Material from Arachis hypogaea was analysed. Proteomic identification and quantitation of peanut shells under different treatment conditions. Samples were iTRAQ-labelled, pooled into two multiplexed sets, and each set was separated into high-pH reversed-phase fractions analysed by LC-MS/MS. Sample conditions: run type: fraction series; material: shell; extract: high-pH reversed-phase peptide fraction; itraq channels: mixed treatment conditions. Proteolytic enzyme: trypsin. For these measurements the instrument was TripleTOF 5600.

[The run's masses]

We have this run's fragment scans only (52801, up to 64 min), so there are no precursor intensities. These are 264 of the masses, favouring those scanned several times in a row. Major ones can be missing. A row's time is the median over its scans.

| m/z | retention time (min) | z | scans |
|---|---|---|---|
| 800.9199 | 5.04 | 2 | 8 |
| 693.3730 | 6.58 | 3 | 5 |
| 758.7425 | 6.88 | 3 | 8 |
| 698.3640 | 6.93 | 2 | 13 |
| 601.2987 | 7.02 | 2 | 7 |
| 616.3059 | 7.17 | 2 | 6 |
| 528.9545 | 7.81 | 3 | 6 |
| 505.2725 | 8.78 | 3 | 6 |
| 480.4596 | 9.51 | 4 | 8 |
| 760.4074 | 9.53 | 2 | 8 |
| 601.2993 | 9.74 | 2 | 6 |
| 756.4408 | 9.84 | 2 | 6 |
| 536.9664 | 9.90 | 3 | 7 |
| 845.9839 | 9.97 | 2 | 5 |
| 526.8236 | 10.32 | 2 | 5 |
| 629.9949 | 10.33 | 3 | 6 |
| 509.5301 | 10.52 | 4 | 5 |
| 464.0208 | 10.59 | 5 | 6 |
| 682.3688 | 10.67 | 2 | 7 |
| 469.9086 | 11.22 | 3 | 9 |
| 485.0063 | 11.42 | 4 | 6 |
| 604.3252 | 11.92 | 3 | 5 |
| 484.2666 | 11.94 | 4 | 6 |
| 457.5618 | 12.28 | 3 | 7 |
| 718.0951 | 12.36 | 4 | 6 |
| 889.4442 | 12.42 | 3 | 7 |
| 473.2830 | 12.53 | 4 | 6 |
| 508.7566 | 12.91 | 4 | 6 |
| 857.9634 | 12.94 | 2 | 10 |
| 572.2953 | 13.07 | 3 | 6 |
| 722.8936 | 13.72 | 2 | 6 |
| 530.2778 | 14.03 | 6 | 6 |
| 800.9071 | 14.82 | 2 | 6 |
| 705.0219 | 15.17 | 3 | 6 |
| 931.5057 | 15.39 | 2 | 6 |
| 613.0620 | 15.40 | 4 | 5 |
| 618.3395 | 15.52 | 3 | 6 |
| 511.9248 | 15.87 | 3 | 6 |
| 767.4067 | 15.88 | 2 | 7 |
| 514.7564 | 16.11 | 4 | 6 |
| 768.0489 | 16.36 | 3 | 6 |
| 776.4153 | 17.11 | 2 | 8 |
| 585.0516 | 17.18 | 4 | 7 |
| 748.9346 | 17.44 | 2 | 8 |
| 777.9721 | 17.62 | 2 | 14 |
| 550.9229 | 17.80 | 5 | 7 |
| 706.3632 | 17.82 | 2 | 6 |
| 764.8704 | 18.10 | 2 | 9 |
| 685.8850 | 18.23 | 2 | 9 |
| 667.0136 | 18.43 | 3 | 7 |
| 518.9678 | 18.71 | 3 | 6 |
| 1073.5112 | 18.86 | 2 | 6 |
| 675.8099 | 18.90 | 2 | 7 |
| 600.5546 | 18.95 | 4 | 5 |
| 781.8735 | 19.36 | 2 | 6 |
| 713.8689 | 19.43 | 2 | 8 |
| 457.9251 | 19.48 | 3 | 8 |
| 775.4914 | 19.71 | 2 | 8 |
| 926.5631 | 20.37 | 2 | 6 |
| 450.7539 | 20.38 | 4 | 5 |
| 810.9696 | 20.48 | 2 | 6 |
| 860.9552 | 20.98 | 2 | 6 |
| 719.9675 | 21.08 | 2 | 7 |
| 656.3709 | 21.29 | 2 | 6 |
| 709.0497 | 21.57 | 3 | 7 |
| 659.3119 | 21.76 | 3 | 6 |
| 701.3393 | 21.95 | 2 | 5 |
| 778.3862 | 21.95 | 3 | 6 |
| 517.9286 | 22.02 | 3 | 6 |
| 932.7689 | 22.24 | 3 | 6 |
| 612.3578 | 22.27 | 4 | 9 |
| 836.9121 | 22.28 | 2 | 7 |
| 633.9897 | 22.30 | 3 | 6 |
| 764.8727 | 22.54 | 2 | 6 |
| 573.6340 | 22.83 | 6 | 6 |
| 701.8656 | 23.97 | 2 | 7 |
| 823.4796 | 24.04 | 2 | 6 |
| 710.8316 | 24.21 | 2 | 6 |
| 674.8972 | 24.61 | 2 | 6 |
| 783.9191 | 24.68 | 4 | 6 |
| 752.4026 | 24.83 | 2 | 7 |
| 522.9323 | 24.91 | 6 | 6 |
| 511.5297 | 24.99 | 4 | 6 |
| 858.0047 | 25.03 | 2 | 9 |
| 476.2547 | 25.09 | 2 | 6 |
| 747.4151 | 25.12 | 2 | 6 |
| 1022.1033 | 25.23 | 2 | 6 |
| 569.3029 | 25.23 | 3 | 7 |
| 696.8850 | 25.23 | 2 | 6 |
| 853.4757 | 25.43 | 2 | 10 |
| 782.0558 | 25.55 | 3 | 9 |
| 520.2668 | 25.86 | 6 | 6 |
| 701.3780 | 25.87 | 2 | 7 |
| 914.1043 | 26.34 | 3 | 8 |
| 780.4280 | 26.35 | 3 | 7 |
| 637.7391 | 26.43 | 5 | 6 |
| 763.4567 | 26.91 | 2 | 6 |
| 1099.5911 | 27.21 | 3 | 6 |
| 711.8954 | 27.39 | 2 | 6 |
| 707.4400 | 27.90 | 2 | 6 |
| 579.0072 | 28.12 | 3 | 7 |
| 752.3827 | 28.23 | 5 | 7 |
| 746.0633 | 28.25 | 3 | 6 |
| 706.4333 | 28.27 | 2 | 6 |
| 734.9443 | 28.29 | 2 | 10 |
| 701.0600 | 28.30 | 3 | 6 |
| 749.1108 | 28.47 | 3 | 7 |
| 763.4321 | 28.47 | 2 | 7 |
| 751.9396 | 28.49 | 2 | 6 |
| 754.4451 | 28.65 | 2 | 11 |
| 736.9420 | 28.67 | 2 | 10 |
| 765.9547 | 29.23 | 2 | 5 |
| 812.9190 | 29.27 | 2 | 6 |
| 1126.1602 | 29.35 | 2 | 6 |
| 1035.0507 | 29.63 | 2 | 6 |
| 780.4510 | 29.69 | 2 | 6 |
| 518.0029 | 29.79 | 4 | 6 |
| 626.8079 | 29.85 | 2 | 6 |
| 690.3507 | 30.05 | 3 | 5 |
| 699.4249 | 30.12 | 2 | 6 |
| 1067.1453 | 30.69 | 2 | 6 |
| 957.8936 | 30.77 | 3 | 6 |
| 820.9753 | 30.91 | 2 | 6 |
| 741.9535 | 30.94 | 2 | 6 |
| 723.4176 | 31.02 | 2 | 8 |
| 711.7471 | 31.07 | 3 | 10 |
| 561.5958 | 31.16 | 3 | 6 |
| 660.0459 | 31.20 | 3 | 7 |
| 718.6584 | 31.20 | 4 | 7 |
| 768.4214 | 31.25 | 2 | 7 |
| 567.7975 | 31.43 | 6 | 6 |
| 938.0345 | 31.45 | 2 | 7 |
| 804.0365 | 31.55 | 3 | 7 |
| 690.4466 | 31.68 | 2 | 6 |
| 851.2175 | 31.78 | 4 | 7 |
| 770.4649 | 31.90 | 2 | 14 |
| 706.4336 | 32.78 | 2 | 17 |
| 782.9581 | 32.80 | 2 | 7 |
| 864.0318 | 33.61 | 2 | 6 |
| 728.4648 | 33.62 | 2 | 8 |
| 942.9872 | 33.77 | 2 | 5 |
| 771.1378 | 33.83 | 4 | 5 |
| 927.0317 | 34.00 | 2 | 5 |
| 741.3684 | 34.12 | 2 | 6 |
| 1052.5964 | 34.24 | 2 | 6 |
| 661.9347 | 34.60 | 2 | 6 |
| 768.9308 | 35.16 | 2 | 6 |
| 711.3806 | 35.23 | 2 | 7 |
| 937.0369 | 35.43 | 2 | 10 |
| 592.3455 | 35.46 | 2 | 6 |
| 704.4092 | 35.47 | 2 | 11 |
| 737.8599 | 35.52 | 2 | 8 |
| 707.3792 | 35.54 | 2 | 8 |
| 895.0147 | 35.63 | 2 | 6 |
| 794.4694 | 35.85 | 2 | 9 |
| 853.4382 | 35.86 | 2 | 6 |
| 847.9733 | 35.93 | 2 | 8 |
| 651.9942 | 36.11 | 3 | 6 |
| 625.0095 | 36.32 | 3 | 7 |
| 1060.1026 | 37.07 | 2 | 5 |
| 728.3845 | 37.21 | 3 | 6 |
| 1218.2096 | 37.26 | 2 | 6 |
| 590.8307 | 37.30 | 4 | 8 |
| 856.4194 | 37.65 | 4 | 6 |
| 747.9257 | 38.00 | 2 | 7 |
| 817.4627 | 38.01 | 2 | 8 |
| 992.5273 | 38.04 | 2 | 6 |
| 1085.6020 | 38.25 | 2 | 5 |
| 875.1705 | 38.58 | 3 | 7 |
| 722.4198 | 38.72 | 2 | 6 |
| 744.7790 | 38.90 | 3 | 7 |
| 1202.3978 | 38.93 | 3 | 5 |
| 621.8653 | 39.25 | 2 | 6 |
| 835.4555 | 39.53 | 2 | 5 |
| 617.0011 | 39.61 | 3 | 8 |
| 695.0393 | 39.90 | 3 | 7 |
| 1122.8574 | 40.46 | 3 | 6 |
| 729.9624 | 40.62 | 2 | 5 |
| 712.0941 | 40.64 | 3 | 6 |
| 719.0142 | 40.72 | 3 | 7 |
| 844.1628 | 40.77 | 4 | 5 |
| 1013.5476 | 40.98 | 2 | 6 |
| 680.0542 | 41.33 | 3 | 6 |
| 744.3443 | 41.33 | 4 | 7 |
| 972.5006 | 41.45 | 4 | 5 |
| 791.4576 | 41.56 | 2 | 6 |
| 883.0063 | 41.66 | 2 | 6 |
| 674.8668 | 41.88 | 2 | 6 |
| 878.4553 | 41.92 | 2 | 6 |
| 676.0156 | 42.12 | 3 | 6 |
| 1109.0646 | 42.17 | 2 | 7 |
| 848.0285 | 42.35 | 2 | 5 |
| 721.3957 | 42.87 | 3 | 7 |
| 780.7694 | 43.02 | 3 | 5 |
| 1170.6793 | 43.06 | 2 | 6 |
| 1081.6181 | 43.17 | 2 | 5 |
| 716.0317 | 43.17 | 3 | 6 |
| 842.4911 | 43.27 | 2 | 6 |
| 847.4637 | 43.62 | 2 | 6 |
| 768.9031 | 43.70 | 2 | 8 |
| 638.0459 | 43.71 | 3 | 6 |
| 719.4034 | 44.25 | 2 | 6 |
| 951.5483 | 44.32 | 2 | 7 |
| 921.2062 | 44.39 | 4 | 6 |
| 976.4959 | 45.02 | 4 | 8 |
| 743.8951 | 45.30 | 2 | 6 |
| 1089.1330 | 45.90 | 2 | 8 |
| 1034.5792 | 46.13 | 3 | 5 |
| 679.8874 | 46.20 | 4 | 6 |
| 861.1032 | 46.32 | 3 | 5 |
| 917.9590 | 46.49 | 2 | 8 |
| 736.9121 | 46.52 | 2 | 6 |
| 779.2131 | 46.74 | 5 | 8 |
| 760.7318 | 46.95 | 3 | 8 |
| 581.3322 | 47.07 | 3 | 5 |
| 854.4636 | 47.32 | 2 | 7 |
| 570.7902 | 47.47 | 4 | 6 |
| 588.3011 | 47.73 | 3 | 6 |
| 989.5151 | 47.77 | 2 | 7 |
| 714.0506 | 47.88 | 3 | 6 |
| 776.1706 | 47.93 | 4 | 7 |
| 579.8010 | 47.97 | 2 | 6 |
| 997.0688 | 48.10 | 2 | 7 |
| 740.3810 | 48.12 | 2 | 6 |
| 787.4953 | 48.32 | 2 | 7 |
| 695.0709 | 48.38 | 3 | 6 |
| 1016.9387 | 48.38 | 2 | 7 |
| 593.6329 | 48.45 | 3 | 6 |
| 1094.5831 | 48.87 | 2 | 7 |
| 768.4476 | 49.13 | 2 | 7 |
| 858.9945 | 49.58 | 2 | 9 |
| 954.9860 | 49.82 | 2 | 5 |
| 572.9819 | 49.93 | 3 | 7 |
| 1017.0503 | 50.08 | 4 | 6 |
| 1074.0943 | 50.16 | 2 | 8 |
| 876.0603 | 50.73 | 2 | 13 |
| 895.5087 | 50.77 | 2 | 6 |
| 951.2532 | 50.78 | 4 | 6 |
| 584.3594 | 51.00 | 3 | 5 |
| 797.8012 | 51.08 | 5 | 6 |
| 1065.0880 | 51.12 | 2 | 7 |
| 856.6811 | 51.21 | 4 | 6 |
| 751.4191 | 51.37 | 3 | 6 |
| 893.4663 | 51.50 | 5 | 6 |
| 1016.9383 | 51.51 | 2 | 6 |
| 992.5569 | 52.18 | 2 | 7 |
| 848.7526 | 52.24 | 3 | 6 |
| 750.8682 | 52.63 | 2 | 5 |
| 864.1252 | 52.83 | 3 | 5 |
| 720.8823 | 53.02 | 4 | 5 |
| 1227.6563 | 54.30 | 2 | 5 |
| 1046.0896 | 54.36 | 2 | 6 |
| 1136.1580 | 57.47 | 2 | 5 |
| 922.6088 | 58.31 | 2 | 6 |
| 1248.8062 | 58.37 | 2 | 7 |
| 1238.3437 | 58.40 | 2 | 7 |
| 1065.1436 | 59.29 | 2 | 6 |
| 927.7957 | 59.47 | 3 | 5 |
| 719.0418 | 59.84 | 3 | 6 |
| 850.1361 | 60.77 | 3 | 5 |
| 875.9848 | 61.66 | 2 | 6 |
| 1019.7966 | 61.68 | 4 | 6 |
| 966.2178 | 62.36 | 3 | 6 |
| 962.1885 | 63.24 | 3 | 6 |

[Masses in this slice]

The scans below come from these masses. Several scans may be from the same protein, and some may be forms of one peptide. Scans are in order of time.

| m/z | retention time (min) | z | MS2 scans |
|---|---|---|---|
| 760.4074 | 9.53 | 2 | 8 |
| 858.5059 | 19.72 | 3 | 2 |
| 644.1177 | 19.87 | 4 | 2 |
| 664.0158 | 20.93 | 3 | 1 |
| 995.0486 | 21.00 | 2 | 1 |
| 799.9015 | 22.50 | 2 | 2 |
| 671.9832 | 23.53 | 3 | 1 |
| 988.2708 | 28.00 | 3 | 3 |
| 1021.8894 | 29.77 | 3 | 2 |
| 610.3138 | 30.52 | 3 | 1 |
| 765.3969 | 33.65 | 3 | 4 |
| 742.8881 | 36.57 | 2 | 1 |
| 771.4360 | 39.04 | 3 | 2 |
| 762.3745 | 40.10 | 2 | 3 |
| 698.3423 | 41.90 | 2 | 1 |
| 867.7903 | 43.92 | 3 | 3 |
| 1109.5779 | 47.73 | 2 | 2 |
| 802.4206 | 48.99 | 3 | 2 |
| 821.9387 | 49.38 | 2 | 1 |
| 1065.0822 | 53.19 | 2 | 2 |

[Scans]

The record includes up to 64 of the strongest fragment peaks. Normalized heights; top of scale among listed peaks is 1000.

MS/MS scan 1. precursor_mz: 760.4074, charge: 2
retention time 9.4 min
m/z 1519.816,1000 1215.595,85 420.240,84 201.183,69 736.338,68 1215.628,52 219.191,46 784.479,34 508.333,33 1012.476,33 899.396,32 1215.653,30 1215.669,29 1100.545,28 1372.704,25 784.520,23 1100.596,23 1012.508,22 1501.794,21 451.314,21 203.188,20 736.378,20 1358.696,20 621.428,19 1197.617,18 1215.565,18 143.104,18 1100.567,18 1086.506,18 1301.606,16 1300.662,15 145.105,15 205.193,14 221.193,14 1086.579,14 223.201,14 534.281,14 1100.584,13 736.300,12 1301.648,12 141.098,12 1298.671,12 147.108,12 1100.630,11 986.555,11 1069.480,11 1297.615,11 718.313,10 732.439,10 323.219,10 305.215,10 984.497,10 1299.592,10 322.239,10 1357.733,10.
Fragment matches:
451.31 y1
508.33 y2
621.43 y3
784.48 y4
986.56 y6
1100.58 y8
420.24 b1
534.28 b3
736.34 b5
899.40 b6
1012.48 b7
1519.82 prec
Proposed peptide: (+304.21)-DGGSDYLGK(+304.21), probability 99%
From: phosphopyruvate hydratase (Ahy_B06g082926, A0A444YP26)

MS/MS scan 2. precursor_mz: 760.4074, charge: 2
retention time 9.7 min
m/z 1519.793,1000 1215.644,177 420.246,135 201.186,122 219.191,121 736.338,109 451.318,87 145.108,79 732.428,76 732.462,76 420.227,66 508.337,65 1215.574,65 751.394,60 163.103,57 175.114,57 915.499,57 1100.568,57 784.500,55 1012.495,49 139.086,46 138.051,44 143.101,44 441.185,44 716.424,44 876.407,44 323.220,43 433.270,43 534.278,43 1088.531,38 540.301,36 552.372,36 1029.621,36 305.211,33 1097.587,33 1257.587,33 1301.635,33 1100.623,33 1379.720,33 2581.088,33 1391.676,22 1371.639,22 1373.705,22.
Same precursor as scan 1 and at about the same time. The peaks in common include scan 1's b1, b3, b5, b7, y1, y2 and y8.
Fragment matches:
451.32 y1
508.34 y2
784.50 y4
1100.57 y8
420.25 b1
534.28 b3
736.34 b5
1012.50 b7
305.21 whole tag
Proposed peptide: (+304.21)-DGGSDYLGK(+304.21), probability 99%
From: phosphopyruvate hydratase (Ahy_B06g082926, A0A444YP26)

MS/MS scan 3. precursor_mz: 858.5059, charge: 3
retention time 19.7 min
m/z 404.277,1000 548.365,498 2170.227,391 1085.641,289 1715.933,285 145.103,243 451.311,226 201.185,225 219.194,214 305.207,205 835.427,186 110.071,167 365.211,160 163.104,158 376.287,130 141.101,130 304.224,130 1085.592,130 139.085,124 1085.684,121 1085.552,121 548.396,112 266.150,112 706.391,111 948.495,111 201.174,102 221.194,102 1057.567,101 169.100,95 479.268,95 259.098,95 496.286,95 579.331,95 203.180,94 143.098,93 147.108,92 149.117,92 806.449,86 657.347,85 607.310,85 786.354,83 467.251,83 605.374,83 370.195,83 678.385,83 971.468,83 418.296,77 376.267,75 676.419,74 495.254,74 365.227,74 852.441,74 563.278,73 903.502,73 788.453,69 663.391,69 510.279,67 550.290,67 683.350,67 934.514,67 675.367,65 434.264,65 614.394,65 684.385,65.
Fragment matches:
451.31 y1
548.37 y2
676.42 y3
1085.64 y7
903.50 y13++
2170.23 y17
1085.59 y17++
404.28 b1
376.29 a1
607.31 internal-PPAVNQ
110.07 H immonium
305.21 whole tag
Proposed peptide: (+304.21)-VPPAVNQVELHPALQQPK(+304.21), probability 90%
From: NADP-dependent oxidoreductase domain-containing protein (Ahy_B02g060783, A0A445AJH5)

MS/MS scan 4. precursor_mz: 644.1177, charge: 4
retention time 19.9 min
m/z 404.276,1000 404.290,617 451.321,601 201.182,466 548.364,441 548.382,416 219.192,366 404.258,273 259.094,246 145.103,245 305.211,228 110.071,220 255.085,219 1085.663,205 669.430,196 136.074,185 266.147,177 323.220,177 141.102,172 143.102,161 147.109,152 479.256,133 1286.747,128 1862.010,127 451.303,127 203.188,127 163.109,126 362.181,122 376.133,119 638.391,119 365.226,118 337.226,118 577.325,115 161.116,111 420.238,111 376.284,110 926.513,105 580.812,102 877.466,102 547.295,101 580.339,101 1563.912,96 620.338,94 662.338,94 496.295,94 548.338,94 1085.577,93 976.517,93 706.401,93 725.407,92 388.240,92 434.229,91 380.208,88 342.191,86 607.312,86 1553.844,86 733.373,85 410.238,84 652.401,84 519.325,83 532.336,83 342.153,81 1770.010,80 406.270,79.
Same neutral mass as scan 3, in a different charge state and at about the same time. Recurring here: that scan's b1, y1, y2 and y7.
Fragment matches:
451.32 y1
548.36 y2
1085.66 y7
1563.91 y11
404.28 b1
669.43 b4
1770.01 b14
376.28 a1
410.24 internal-PALQ
479.26 internal-VELH
110.07 H immonium
305.21 whole tag
Proposed peptide: (+304.21)-VPPAVNQVELHPALQQPK(+304.21), probability 90%
From: NADP-dependent oxidoreductase domain-containing protein (Ahy_B02g060783, A0A445AJH5)

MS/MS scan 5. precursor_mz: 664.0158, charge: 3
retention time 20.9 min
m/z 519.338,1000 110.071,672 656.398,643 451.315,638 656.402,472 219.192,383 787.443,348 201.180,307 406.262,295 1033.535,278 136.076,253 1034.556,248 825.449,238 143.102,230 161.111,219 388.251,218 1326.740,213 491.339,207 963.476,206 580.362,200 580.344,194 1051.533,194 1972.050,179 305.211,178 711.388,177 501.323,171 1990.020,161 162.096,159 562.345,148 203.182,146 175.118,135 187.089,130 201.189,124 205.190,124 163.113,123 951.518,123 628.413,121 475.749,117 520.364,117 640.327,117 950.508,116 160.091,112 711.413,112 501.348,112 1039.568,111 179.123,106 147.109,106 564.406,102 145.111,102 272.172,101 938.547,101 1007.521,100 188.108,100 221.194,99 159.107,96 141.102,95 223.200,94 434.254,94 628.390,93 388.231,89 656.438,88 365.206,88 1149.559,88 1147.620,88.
Fragment matches:
451.32 y1
580.36 y2
711.41 y3
825.45 y4
1039.57 y6
406.26 b1
519.34 b2
656.40 b3
787.44 b4
950.51 b5
475.75 b5++
562.35 y2-H2O
1033.54 b6-H2O
628.41 a3
110.07 H immonium
136.08 Y immonium
305.21 whole tag
951.52 b5 isotope
Proposed peptide: (+304.21)-TLHMYTLNMEK(+304.21) via the M+1 peak, probability 85%
From: Methylenetetrahydrofolate reductase (Ahy_A01g003736, A0A445ETR1)

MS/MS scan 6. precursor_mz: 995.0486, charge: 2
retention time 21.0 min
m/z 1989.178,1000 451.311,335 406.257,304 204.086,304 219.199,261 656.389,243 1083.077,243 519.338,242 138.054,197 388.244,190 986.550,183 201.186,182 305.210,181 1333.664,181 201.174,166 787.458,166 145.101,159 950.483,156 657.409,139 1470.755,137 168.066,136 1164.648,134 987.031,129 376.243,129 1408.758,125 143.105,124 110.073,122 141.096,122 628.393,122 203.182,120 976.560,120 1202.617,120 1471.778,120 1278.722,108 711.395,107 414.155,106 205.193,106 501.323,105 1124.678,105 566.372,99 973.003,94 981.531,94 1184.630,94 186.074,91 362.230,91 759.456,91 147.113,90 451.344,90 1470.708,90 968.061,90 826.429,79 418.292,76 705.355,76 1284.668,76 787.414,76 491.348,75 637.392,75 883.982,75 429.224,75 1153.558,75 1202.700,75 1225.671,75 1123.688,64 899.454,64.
Fragment matches:
451.31 y1
711.40 y3
1202.62 y7
1333.66 y8
1470.76 y9
406.26 b1
519.34 b2
656.39 b3
950.48 b5
1164.65 b7
705.36 b9++
1184.63 y7-H2O
501.32 b2-H2O
491.35 a2
628.39 a3
110.07 H immonium
305.21 whole tag
Proposed peptide: (+304.21)-TLHMYTLNMEK(+304.21), probability 99%
From: Methylenetetrahydrofolate reductase (Ahy_A01g003736, A0A445ETR1)

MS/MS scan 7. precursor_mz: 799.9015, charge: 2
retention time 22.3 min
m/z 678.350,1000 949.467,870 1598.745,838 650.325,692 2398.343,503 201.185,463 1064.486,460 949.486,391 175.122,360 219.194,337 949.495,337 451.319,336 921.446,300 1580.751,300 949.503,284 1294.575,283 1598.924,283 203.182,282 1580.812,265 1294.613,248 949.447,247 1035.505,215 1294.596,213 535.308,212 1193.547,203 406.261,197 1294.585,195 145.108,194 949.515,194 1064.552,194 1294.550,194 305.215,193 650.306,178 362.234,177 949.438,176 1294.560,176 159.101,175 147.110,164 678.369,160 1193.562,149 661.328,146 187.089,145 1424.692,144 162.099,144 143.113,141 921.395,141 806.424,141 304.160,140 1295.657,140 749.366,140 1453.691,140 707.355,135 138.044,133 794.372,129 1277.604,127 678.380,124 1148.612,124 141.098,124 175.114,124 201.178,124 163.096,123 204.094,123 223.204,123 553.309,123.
Fragment matches:
175.12 y1
304.16 y2
678.35 y5
949.47 y8
1064.49 y9
1193.55 y10
406.26 b1
535.31 b2
650.33 b3
707.36 b4
806.42 b5
921.45 b6
1035.51 b7
1295.66 b9
1424.69 b10
661.33 y5-NH3
305.22 whole tag
Proposed peptide: (+304.21)-TEDGVDNLFER, probability 99%
From: Methylenetetrahydrofolate reductase (Ahy_A01g003736, A0A445ETR1)

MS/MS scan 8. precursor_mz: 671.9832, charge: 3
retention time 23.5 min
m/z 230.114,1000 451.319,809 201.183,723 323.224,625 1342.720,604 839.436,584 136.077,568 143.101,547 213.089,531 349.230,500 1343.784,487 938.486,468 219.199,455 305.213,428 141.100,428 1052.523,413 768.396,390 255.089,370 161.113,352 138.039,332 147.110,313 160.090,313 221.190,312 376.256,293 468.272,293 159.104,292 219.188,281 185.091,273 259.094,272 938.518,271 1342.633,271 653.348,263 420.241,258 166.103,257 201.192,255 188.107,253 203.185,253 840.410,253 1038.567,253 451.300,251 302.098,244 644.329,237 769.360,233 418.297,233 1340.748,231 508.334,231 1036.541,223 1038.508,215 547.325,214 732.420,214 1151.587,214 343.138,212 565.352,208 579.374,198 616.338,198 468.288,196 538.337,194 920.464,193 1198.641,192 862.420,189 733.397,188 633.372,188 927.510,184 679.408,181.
Fragment matches:
230.11 y2
468.27 b1
653.35 b3
768.40 b4
839.44 b5
938.49 b6
1052.52 b7
1151.59 b8
213.09 y2-NH3
920.46 b6-H2O
302.10 internal-GDE
136.08 Y immonium
305.21 whole tag
Proposed peptide: (+304.21)-YGQDAVNVGDEGGFAPN, probability 99%
From: phosphopyruvate hydratase (Ahy_B06g082926, A0A444YP26)

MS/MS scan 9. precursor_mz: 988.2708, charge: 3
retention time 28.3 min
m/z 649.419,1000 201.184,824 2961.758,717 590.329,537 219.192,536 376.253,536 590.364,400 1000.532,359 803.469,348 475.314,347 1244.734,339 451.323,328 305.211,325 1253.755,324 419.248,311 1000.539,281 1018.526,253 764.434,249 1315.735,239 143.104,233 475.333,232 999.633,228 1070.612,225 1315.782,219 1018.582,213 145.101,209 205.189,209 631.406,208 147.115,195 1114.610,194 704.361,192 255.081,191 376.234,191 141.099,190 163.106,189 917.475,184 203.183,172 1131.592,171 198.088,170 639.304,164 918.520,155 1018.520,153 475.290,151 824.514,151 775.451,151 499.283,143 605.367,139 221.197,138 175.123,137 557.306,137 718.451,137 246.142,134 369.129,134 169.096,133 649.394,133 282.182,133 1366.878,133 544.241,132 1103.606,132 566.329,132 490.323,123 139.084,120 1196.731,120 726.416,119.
Fragment matches:
451.32 y1
649.42 y3
764.43 y4
1196.73 y5
1253.76 y6
1366.88 y7
824.51 y10++
376.25 b1
475.31 b2
1244.73 b9
1315.74 b10
631.41 y3-H2O
590.36 y5-NH3++
1000.54 b7-H2O
1114.61 b8-NH3
282.18 internal-IAP
305.21 whole tag
Proposed peptide: (+304.21)-AVNNVN(+0.98)TIIAPALIGK(+304.21)DPTK(+304.21), probability 45% / (+304.21)-AVNN(+0.98)VNTIIAPALIGK(+304.21)DPTK(+304.21), probability 30% / (+304.21)-AVN(+0.98)NVNTIIAPALIGK(+304.21)DPTK(+304.21), probability 15%
From: phosphopyruvate hydratase (Ahy_B06g082926, A0A444YP26)

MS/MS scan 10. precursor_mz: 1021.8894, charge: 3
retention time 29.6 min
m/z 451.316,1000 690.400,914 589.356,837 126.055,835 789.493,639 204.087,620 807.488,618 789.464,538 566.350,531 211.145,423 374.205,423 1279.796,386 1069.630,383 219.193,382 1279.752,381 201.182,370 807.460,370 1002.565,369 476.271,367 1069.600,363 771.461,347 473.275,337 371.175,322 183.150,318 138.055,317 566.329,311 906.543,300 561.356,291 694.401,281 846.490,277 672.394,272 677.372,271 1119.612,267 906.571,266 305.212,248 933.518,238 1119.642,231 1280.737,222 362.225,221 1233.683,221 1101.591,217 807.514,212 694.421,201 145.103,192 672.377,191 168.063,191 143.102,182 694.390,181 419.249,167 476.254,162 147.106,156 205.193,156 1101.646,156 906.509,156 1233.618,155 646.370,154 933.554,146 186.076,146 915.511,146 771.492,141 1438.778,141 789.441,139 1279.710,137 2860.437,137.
Fragment matches: none
Proposed peptide: none found

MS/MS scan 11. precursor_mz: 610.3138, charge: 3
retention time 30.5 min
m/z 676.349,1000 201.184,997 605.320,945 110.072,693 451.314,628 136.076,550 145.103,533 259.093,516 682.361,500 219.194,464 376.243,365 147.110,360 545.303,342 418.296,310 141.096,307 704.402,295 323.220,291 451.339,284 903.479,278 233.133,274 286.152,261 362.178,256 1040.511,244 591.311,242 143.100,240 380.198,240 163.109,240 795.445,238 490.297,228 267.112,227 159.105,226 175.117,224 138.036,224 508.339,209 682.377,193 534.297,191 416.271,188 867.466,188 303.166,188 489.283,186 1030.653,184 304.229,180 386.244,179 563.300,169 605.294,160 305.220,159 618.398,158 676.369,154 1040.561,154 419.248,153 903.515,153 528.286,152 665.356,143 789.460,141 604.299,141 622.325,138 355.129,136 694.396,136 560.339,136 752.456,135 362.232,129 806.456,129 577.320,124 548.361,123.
Fragment matches:
175.12 y1
545.30 y4
682.36 y5
795.45 y6
1040.51 y8
577.32 y9++
376.24 b1
490.30 b2
605.32 b3
676.35 b4
903.48 b6
286.15 y2-NH3
528.29 y4-NH3
110.07 H immonium
Proposed peptide: (+304.21)-ANDAINMIHELQR, probability 99%
From: Pectinesterase inhibitor domain-containing protein (Ahy_A01g001112, A0A445EM37)

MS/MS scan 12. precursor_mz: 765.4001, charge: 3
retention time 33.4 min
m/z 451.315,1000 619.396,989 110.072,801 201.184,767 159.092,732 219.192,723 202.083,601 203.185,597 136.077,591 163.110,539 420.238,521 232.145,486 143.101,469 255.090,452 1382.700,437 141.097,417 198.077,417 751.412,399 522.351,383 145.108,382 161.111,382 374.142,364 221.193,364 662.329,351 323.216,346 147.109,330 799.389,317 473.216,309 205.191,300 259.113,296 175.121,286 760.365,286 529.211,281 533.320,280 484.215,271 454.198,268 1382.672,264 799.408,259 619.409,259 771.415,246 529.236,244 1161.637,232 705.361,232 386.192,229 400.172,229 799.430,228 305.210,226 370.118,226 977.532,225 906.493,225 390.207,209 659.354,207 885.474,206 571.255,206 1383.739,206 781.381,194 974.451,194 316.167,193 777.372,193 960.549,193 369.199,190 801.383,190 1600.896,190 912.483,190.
Fragment matches:
451.32 y1
522.35 y2
619.41 y3
202.08 b2
801.38 b8
159.09 W immonium
Proposed peptide: SNVGQTDVNAVTWGVFPAK(+304.21), probability 65%
From: Methylenetetrahydrofolate reductase (Ahy_A01g003736, A0A445ETR1), if the peptide is right

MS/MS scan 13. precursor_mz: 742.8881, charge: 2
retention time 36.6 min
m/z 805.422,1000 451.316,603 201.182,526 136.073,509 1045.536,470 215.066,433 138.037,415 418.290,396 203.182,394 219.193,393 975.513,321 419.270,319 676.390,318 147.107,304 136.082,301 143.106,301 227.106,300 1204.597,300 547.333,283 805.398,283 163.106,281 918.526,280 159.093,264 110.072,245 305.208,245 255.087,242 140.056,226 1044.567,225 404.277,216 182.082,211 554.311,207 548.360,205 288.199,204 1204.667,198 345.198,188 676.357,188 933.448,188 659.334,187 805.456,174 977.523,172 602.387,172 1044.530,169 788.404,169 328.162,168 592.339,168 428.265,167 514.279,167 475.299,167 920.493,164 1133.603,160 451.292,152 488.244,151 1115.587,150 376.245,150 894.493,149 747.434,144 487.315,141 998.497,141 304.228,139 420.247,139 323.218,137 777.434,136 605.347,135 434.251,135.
Fragment matches:
182.08 y1
418.29 b1
547.33 b2
676.39 b3
805.42 b4
918.53 b5
975.51 b6
1133.60 b8
1044.57 b7-H2O
1115.59 b8-H2O
777.43 a4
Proposed peptide: (+304.21)-IEEELGSAAVY, probability 99%
From: phosphopyruvate hydratase (Ahy_B06g082926, A0A444YP26)

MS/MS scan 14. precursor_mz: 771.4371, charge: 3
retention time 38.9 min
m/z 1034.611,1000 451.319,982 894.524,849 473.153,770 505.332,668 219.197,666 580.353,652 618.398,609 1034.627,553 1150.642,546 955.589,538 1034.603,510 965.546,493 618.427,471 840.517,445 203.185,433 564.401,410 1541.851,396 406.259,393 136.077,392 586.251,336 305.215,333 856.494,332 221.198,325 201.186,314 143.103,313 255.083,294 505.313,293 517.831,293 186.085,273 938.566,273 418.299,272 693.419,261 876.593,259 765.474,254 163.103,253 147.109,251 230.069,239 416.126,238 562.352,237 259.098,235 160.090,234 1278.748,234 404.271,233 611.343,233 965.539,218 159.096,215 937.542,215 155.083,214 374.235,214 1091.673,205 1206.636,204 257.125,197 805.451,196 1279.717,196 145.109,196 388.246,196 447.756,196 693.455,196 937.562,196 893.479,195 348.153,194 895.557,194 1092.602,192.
Fragment matches:
451.32 y1
580.35 y2
693.46 y3
840.52 y4
937.56 y5
1034.63 y6
406.26 b1
505.33 b2
765.47 b4
894.52 b5
965.55 b6
1150.64 b8
562.35 y2-H2O
257.13 internal-AGQ
348.15 internal-FEA
305.22 whole tag
Proposed peptide: (+304.21)-TVLFEAGQAGPPFLEK(+304.21), probability 99%
From: Phospholipase/carboxylesterase/thioesterase domain-containing protein (Ahy_B04g069533, A0A444ZCW9)

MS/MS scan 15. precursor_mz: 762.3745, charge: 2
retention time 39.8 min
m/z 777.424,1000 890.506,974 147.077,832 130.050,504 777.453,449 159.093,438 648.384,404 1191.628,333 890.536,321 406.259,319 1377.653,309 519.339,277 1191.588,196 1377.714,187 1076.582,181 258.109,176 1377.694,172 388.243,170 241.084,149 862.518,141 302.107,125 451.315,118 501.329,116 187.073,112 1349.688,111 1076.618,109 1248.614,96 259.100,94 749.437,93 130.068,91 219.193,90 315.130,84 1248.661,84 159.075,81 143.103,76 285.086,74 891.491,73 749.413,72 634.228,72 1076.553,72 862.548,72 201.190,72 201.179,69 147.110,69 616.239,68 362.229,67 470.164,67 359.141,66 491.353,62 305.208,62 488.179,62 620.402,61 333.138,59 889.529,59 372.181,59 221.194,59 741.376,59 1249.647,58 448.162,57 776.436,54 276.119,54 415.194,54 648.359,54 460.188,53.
Fragment matches:
147.08 y1
276.12 y2
333.14 y3
448.16 y4
406.26 b1
519.34 b2
648.38 b3
777.42 b4
890.51 b5
1076.58 b6
1191.63 b7
1248.66 b8
1377.69 b9
130.05 y1-NH3
258.11 y2-H2O
315.13 y3-H2O
616.24 y5-H2O
501.33 b2-H2O
491.35 a2
620.40 a3
862.52 a5
1349.69 a9
415.19 internal-LWD
159.09 W immonium
Proposed peptide: (+304.21)-TIEELWDGEQ, probability 99%
From: NADP-dependent oxidoreductase domain-containing protein (Ahy_B02g060783, A0A445AJH5)

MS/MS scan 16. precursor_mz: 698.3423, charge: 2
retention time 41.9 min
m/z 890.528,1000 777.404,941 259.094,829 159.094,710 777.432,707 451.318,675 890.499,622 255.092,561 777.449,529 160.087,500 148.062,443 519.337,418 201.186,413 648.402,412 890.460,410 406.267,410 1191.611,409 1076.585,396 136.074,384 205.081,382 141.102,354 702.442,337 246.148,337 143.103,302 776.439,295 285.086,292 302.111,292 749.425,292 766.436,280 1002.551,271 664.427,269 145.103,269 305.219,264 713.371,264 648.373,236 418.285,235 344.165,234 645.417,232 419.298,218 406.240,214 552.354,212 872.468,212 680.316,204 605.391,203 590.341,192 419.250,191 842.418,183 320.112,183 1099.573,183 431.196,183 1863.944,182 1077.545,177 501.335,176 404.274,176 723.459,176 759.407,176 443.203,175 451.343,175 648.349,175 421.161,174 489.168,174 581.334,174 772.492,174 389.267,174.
Compared with scan 15, this peptide measures about 128.06 Da lighter. Recurring here: that scan's b1, b2, b4, b6 and b7.
Fragment matches:
148.06 y1
205.08 y2
320.11 y3
406.27 b1
519.34 b2
777.43 b4
890.53 b5
1076.59 b6
1191.61 b7
501.34 b2-H2O
759.41 b4-H2O
159.09 W immonium
Proposed peptide: (+304.21)-TIEELWDGE, probability 99%
From: NADP-dependent oxidoreductase domain-containing protein (Ahy_B02g060783, A0A445AJH5)

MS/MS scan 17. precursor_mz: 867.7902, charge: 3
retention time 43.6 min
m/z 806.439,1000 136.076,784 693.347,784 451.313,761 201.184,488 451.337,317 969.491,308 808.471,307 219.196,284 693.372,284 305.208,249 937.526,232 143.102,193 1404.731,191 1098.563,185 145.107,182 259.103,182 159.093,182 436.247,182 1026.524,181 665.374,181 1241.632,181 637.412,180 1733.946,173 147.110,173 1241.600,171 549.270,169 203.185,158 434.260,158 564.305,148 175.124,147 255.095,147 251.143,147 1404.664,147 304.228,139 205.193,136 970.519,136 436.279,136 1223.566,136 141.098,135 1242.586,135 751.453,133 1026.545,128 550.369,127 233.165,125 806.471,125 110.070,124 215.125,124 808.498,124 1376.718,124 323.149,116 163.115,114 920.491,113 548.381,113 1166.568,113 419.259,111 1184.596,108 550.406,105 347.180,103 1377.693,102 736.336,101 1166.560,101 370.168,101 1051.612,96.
Fragment matches:
451.31 y1
637.41 y3
751.45 y4
808.47 y5
436.25 b1
564.31 b2
693.35 b3
969.49 b5
1241.60 b9
1404.66 b10
920.49 y6-NH3
1166.57 b8-H2O
259.10 internal-GNS
136.08 Y immonium
305.21 whole tag
Proposed peptide: (+304.21)-MQEIYGASGYFLEGNSVK(+304.21), probability 99%
From: Xaa-Pro aminopeptidase P (Ahy_B05g079414, A0A444Z9S5)

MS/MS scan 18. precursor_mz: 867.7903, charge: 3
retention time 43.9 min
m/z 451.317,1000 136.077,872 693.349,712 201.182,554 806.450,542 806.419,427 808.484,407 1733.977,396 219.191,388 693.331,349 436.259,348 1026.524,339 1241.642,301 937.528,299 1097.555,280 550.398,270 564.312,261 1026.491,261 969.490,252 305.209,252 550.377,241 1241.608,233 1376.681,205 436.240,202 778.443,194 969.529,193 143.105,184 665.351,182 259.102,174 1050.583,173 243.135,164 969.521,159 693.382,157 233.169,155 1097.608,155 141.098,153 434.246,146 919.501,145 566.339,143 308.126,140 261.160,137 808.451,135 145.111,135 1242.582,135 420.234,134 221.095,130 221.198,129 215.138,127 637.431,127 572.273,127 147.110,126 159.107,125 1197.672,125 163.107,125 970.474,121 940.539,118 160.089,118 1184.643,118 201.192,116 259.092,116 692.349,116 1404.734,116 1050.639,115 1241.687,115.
Same precursor as scan 17 and at about the same time. Recurring here: that scan's b2, b3, b5, b9, y1 and y5.
Fragment matches:
451.32 y1
550.38 y2
637.43 y3
808.48 y5
937.53 y6
1197.67 y8
436.26 b1
564.31 b2
693.35 b3
806.45 b4
969.49 b5
1026.52 b6
1097.56 b7
1241.61 b9
919.50 y6-H2O
665.35 a3
778.44 a4
215.14 internal-EI-CO
243.14 internal-EI
259.10 internal-GNS
261.16 internal-FL
308.13 internal-SGY
136.08 Y immonium
Proposed peptide: (+304.21)-MQEIYGASGYFLEGNSVK(+304.21), probability 99%
From: Xaa-Pro aminopeptidase P (Ahy_B05g079414, A0A444Z9S5)

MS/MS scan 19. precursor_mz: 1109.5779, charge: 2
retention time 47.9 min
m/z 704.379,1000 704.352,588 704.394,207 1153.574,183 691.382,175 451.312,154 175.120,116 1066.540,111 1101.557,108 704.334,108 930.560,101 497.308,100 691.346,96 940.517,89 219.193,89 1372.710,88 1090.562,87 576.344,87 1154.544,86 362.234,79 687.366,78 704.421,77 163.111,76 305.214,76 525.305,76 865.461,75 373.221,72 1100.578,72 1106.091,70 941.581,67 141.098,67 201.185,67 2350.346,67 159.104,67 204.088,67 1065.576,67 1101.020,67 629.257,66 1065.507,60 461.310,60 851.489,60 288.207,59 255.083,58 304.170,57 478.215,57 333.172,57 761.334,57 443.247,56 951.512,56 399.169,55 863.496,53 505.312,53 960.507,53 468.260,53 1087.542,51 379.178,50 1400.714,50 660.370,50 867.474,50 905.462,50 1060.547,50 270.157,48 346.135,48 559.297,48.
Fragment matches:
175.12 y1
373.22 y3
704.38 y6
461.31 b1
576.34 b2
951.51 b5
1153.57 b7
691.35 b9-H2O++
305.21 whole tag
Proposed peptide: (+304.21)-RDDFLSDVFDPFSPTR, probability 90%
From: SHSP domain-containing protein (Ahy_A03g016068, A0A445E271)

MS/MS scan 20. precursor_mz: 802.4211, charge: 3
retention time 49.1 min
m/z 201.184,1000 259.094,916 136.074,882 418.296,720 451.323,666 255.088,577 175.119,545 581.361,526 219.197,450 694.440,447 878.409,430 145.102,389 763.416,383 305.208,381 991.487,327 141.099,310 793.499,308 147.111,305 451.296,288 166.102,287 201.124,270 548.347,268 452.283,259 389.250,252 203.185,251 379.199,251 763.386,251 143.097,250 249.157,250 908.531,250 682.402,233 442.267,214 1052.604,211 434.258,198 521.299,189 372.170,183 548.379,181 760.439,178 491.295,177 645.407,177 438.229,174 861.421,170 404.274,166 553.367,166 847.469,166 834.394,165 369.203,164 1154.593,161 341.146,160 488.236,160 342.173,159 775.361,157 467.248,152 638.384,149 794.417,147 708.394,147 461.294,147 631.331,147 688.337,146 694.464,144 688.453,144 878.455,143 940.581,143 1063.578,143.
Fragment matches:
175.12 y1
389.25 y3
763.39 y7
878.41 y8
991.49 y9
418.30 b1
581.36 b2
694.44 b3
793.50 b4
908.53 b5
1052.60 b7
553.37 a2
136.07 Y immonium
305.21 whole tag
Proposed peptide: (+304.21)-IYLVDSGAQYLDGTTDITR, probability 99%
From: Xaa-Pro aminopeptidase P (Ahy_B05g079414, A0A444Z9S5)

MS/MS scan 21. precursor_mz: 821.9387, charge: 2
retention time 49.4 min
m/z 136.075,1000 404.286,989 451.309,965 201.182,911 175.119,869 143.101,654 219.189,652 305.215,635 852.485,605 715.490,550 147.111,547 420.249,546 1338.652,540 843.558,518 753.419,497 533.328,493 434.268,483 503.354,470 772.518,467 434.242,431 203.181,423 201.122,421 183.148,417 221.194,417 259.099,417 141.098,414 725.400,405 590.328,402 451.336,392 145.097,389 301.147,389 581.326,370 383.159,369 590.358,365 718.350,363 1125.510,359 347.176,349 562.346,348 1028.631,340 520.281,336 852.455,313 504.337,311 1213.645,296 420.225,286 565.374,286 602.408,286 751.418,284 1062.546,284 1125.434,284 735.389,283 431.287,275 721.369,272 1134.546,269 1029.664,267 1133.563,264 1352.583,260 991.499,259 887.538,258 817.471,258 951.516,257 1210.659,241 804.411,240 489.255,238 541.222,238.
Fragment matches:
175.12 y1
1062.55 y10
581.33 b2
951.52 b6
305.22 whole tag
Proposed peptide: (+304.21)-EFAGELFDALAR, probability 90%
From: Uncharacterized protein (Ahy_A06g027380, A0A445CNI5)

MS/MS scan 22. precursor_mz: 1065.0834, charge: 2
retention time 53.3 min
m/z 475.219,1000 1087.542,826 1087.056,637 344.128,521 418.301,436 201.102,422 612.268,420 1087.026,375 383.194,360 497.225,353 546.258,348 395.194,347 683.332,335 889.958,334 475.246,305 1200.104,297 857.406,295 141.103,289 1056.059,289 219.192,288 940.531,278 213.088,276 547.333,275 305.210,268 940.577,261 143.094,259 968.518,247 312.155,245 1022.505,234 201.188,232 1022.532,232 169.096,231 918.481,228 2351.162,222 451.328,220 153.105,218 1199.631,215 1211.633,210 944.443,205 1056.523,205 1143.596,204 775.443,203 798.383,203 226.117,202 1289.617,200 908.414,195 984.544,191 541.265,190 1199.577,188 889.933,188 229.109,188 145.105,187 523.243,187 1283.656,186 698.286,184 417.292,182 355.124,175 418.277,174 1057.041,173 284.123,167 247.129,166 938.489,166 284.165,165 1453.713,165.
Fragment matches:
798.38 y7
1211.63 y12
418.30 b1
547.33 b2
1056.06 prec-H2O++
305.21 whole tag
Proposed peptide: (+304.21)-IEEELGSVAVYAGANFR, probability 90%
From: a variant or close relative of phosphopyruvate hydratase (Ahy_B06g082926, A0A444YP26)

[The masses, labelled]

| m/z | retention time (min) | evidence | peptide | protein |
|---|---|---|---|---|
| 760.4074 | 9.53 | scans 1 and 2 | (+304.21)-DGGSDYLGK(+304.21) | phosphopyruvate hydratase (A0A444YP26) |
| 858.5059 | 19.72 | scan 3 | (+304.21)-VPPAVNQVELHPALQQPK(+304.21) | NADP-dependent oxidoreductase domain-containing protein (A0A445AJH5) |
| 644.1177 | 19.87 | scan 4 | (+304.21)-VPPAVNQVELHPALQQPK(+304.21) | NADP-dependent oxidoreductase domain-containing protein (A0A445AJH5) |
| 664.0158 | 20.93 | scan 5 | (+304.21)-TLHMYTLNMEK(+304.21) via the M+1 peak | Methylenetetrahydrofolate reductase (A0A445ETR1) |
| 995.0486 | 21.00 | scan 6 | (+304.21)-TLHMYTLNMEK(+304.21) | Methylenetetrahydrofolate reductase (A0A445ETR1) |
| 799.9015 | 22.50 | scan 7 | (+304.21)-TEDGVDNLFER | Methylenetetrahydrofolate reductase (A0A445ETR1) |
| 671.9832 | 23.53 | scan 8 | (+304.21)-YGQDAVNVGDEGGFAPN | phosphopyruvate hydratase (A0A444YP26) |
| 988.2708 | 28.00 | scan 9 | (+304.21)-AVNNVN(+0.98)TIIAPALIGK(+304.21)DPTK(+304.21) (uncertain) | phosphopyruvate hydratase (A0A444YP26) |
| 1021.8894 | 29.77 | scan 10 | unknown | - |
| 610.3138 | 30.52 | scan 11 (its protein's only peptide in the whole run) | (+304.21)-ANDAINMIHELQR | Pectinesterase inhibitor domain-containing protein (A0A445EM37) (rests on one peptide) |
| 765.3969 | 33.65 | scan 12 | SNVGQTDVNAVTWGVFPAK(+304.21) (uncertain) | Methylenetetrahydrofolate reductase (A0A445ETR1), if the peptide is right |
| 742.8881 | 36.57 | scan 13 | (+304.21)-IEEELGSAAVY | phosphopyruvate hydratase (A0A444YP26) |
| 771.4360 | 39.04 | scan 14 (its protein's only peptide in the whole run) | (+304.21)-TVLFEAGQAGPPFLEK(+304.21) | Phospholipase/carboxylesterase/thioesterase domain-containing protein (A0A444ZCW9) (rests on one peptide) |
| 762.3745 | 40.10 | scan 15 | (+304.21)-TIEELWDGEQ | NADP-dependent oxidoreductase domain-containing protein (A0A445AJH5) |
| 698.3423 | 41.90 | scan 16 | (+304.21)-TIEELWDGE | NADP-dependent oxidoreductase domain-containing protein (A0A445AJH5) |
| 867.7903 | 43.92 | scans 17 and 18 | (+304.21)-MQEIYGASGYFLEGNSVK(+304.21) | Xaa-Pro aminopeptidase P (A0A444Z9S5) |
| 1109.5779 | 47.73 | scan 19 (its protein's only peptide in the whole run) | (+304.21)-RDDFLSDVFDPFSPTR | SHSP domain-containing protein (A0A445E271) (rests on one peptide) |
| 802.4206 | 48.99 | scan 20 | (+304.21)-IYLVDSGAQYLDGTTDITR | Xaa-Pro aminopeptidase P (A0A444Z9S5) |
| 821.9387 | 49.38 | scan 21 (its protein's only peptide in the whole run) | (+304.21)-EFAGELFDALAR | Uncharacterized protein (A0A445CNI5) (rests on one peptide) |
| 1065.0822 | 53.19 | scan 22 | (+304.21)-IEEELGSVAVYAGANFR | a variant or close relative of phosphopyruvate hydratase (A0A444YP26) |

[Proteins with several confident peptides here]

- Scans 1, 2, 8, 9, 13 and 22: 5 peptides of phosphopyruvate hydratase (Ahy_B06g082926, A0A444YP26) or of its close relatives.
- Scans 3, 4, 15 and 16: 3 peptides of NADP-dependent oxidoreductase domain-containing protein (Ahy_B02g060783, A0A445AJH5). These scans cover residues 203-220 and 333-342 of its 342 residues.
- Scans 5, 6 and 7: 2 peptides of Methylenetetrahydrofolate reductase (Ahy_A01g003736, A0A445ETR1). These scans cover residues 29-39 and 283-293 of its 596 residues. Scan 12 may belong here too.
- Scans 17, 18 and 20: 2 peptides of Xaa-Pro aminopeptidase P (Ahy_B05g079414, A0A444Z9S5). These scans cover residues 371-388 and 452-470 of its 679 residues.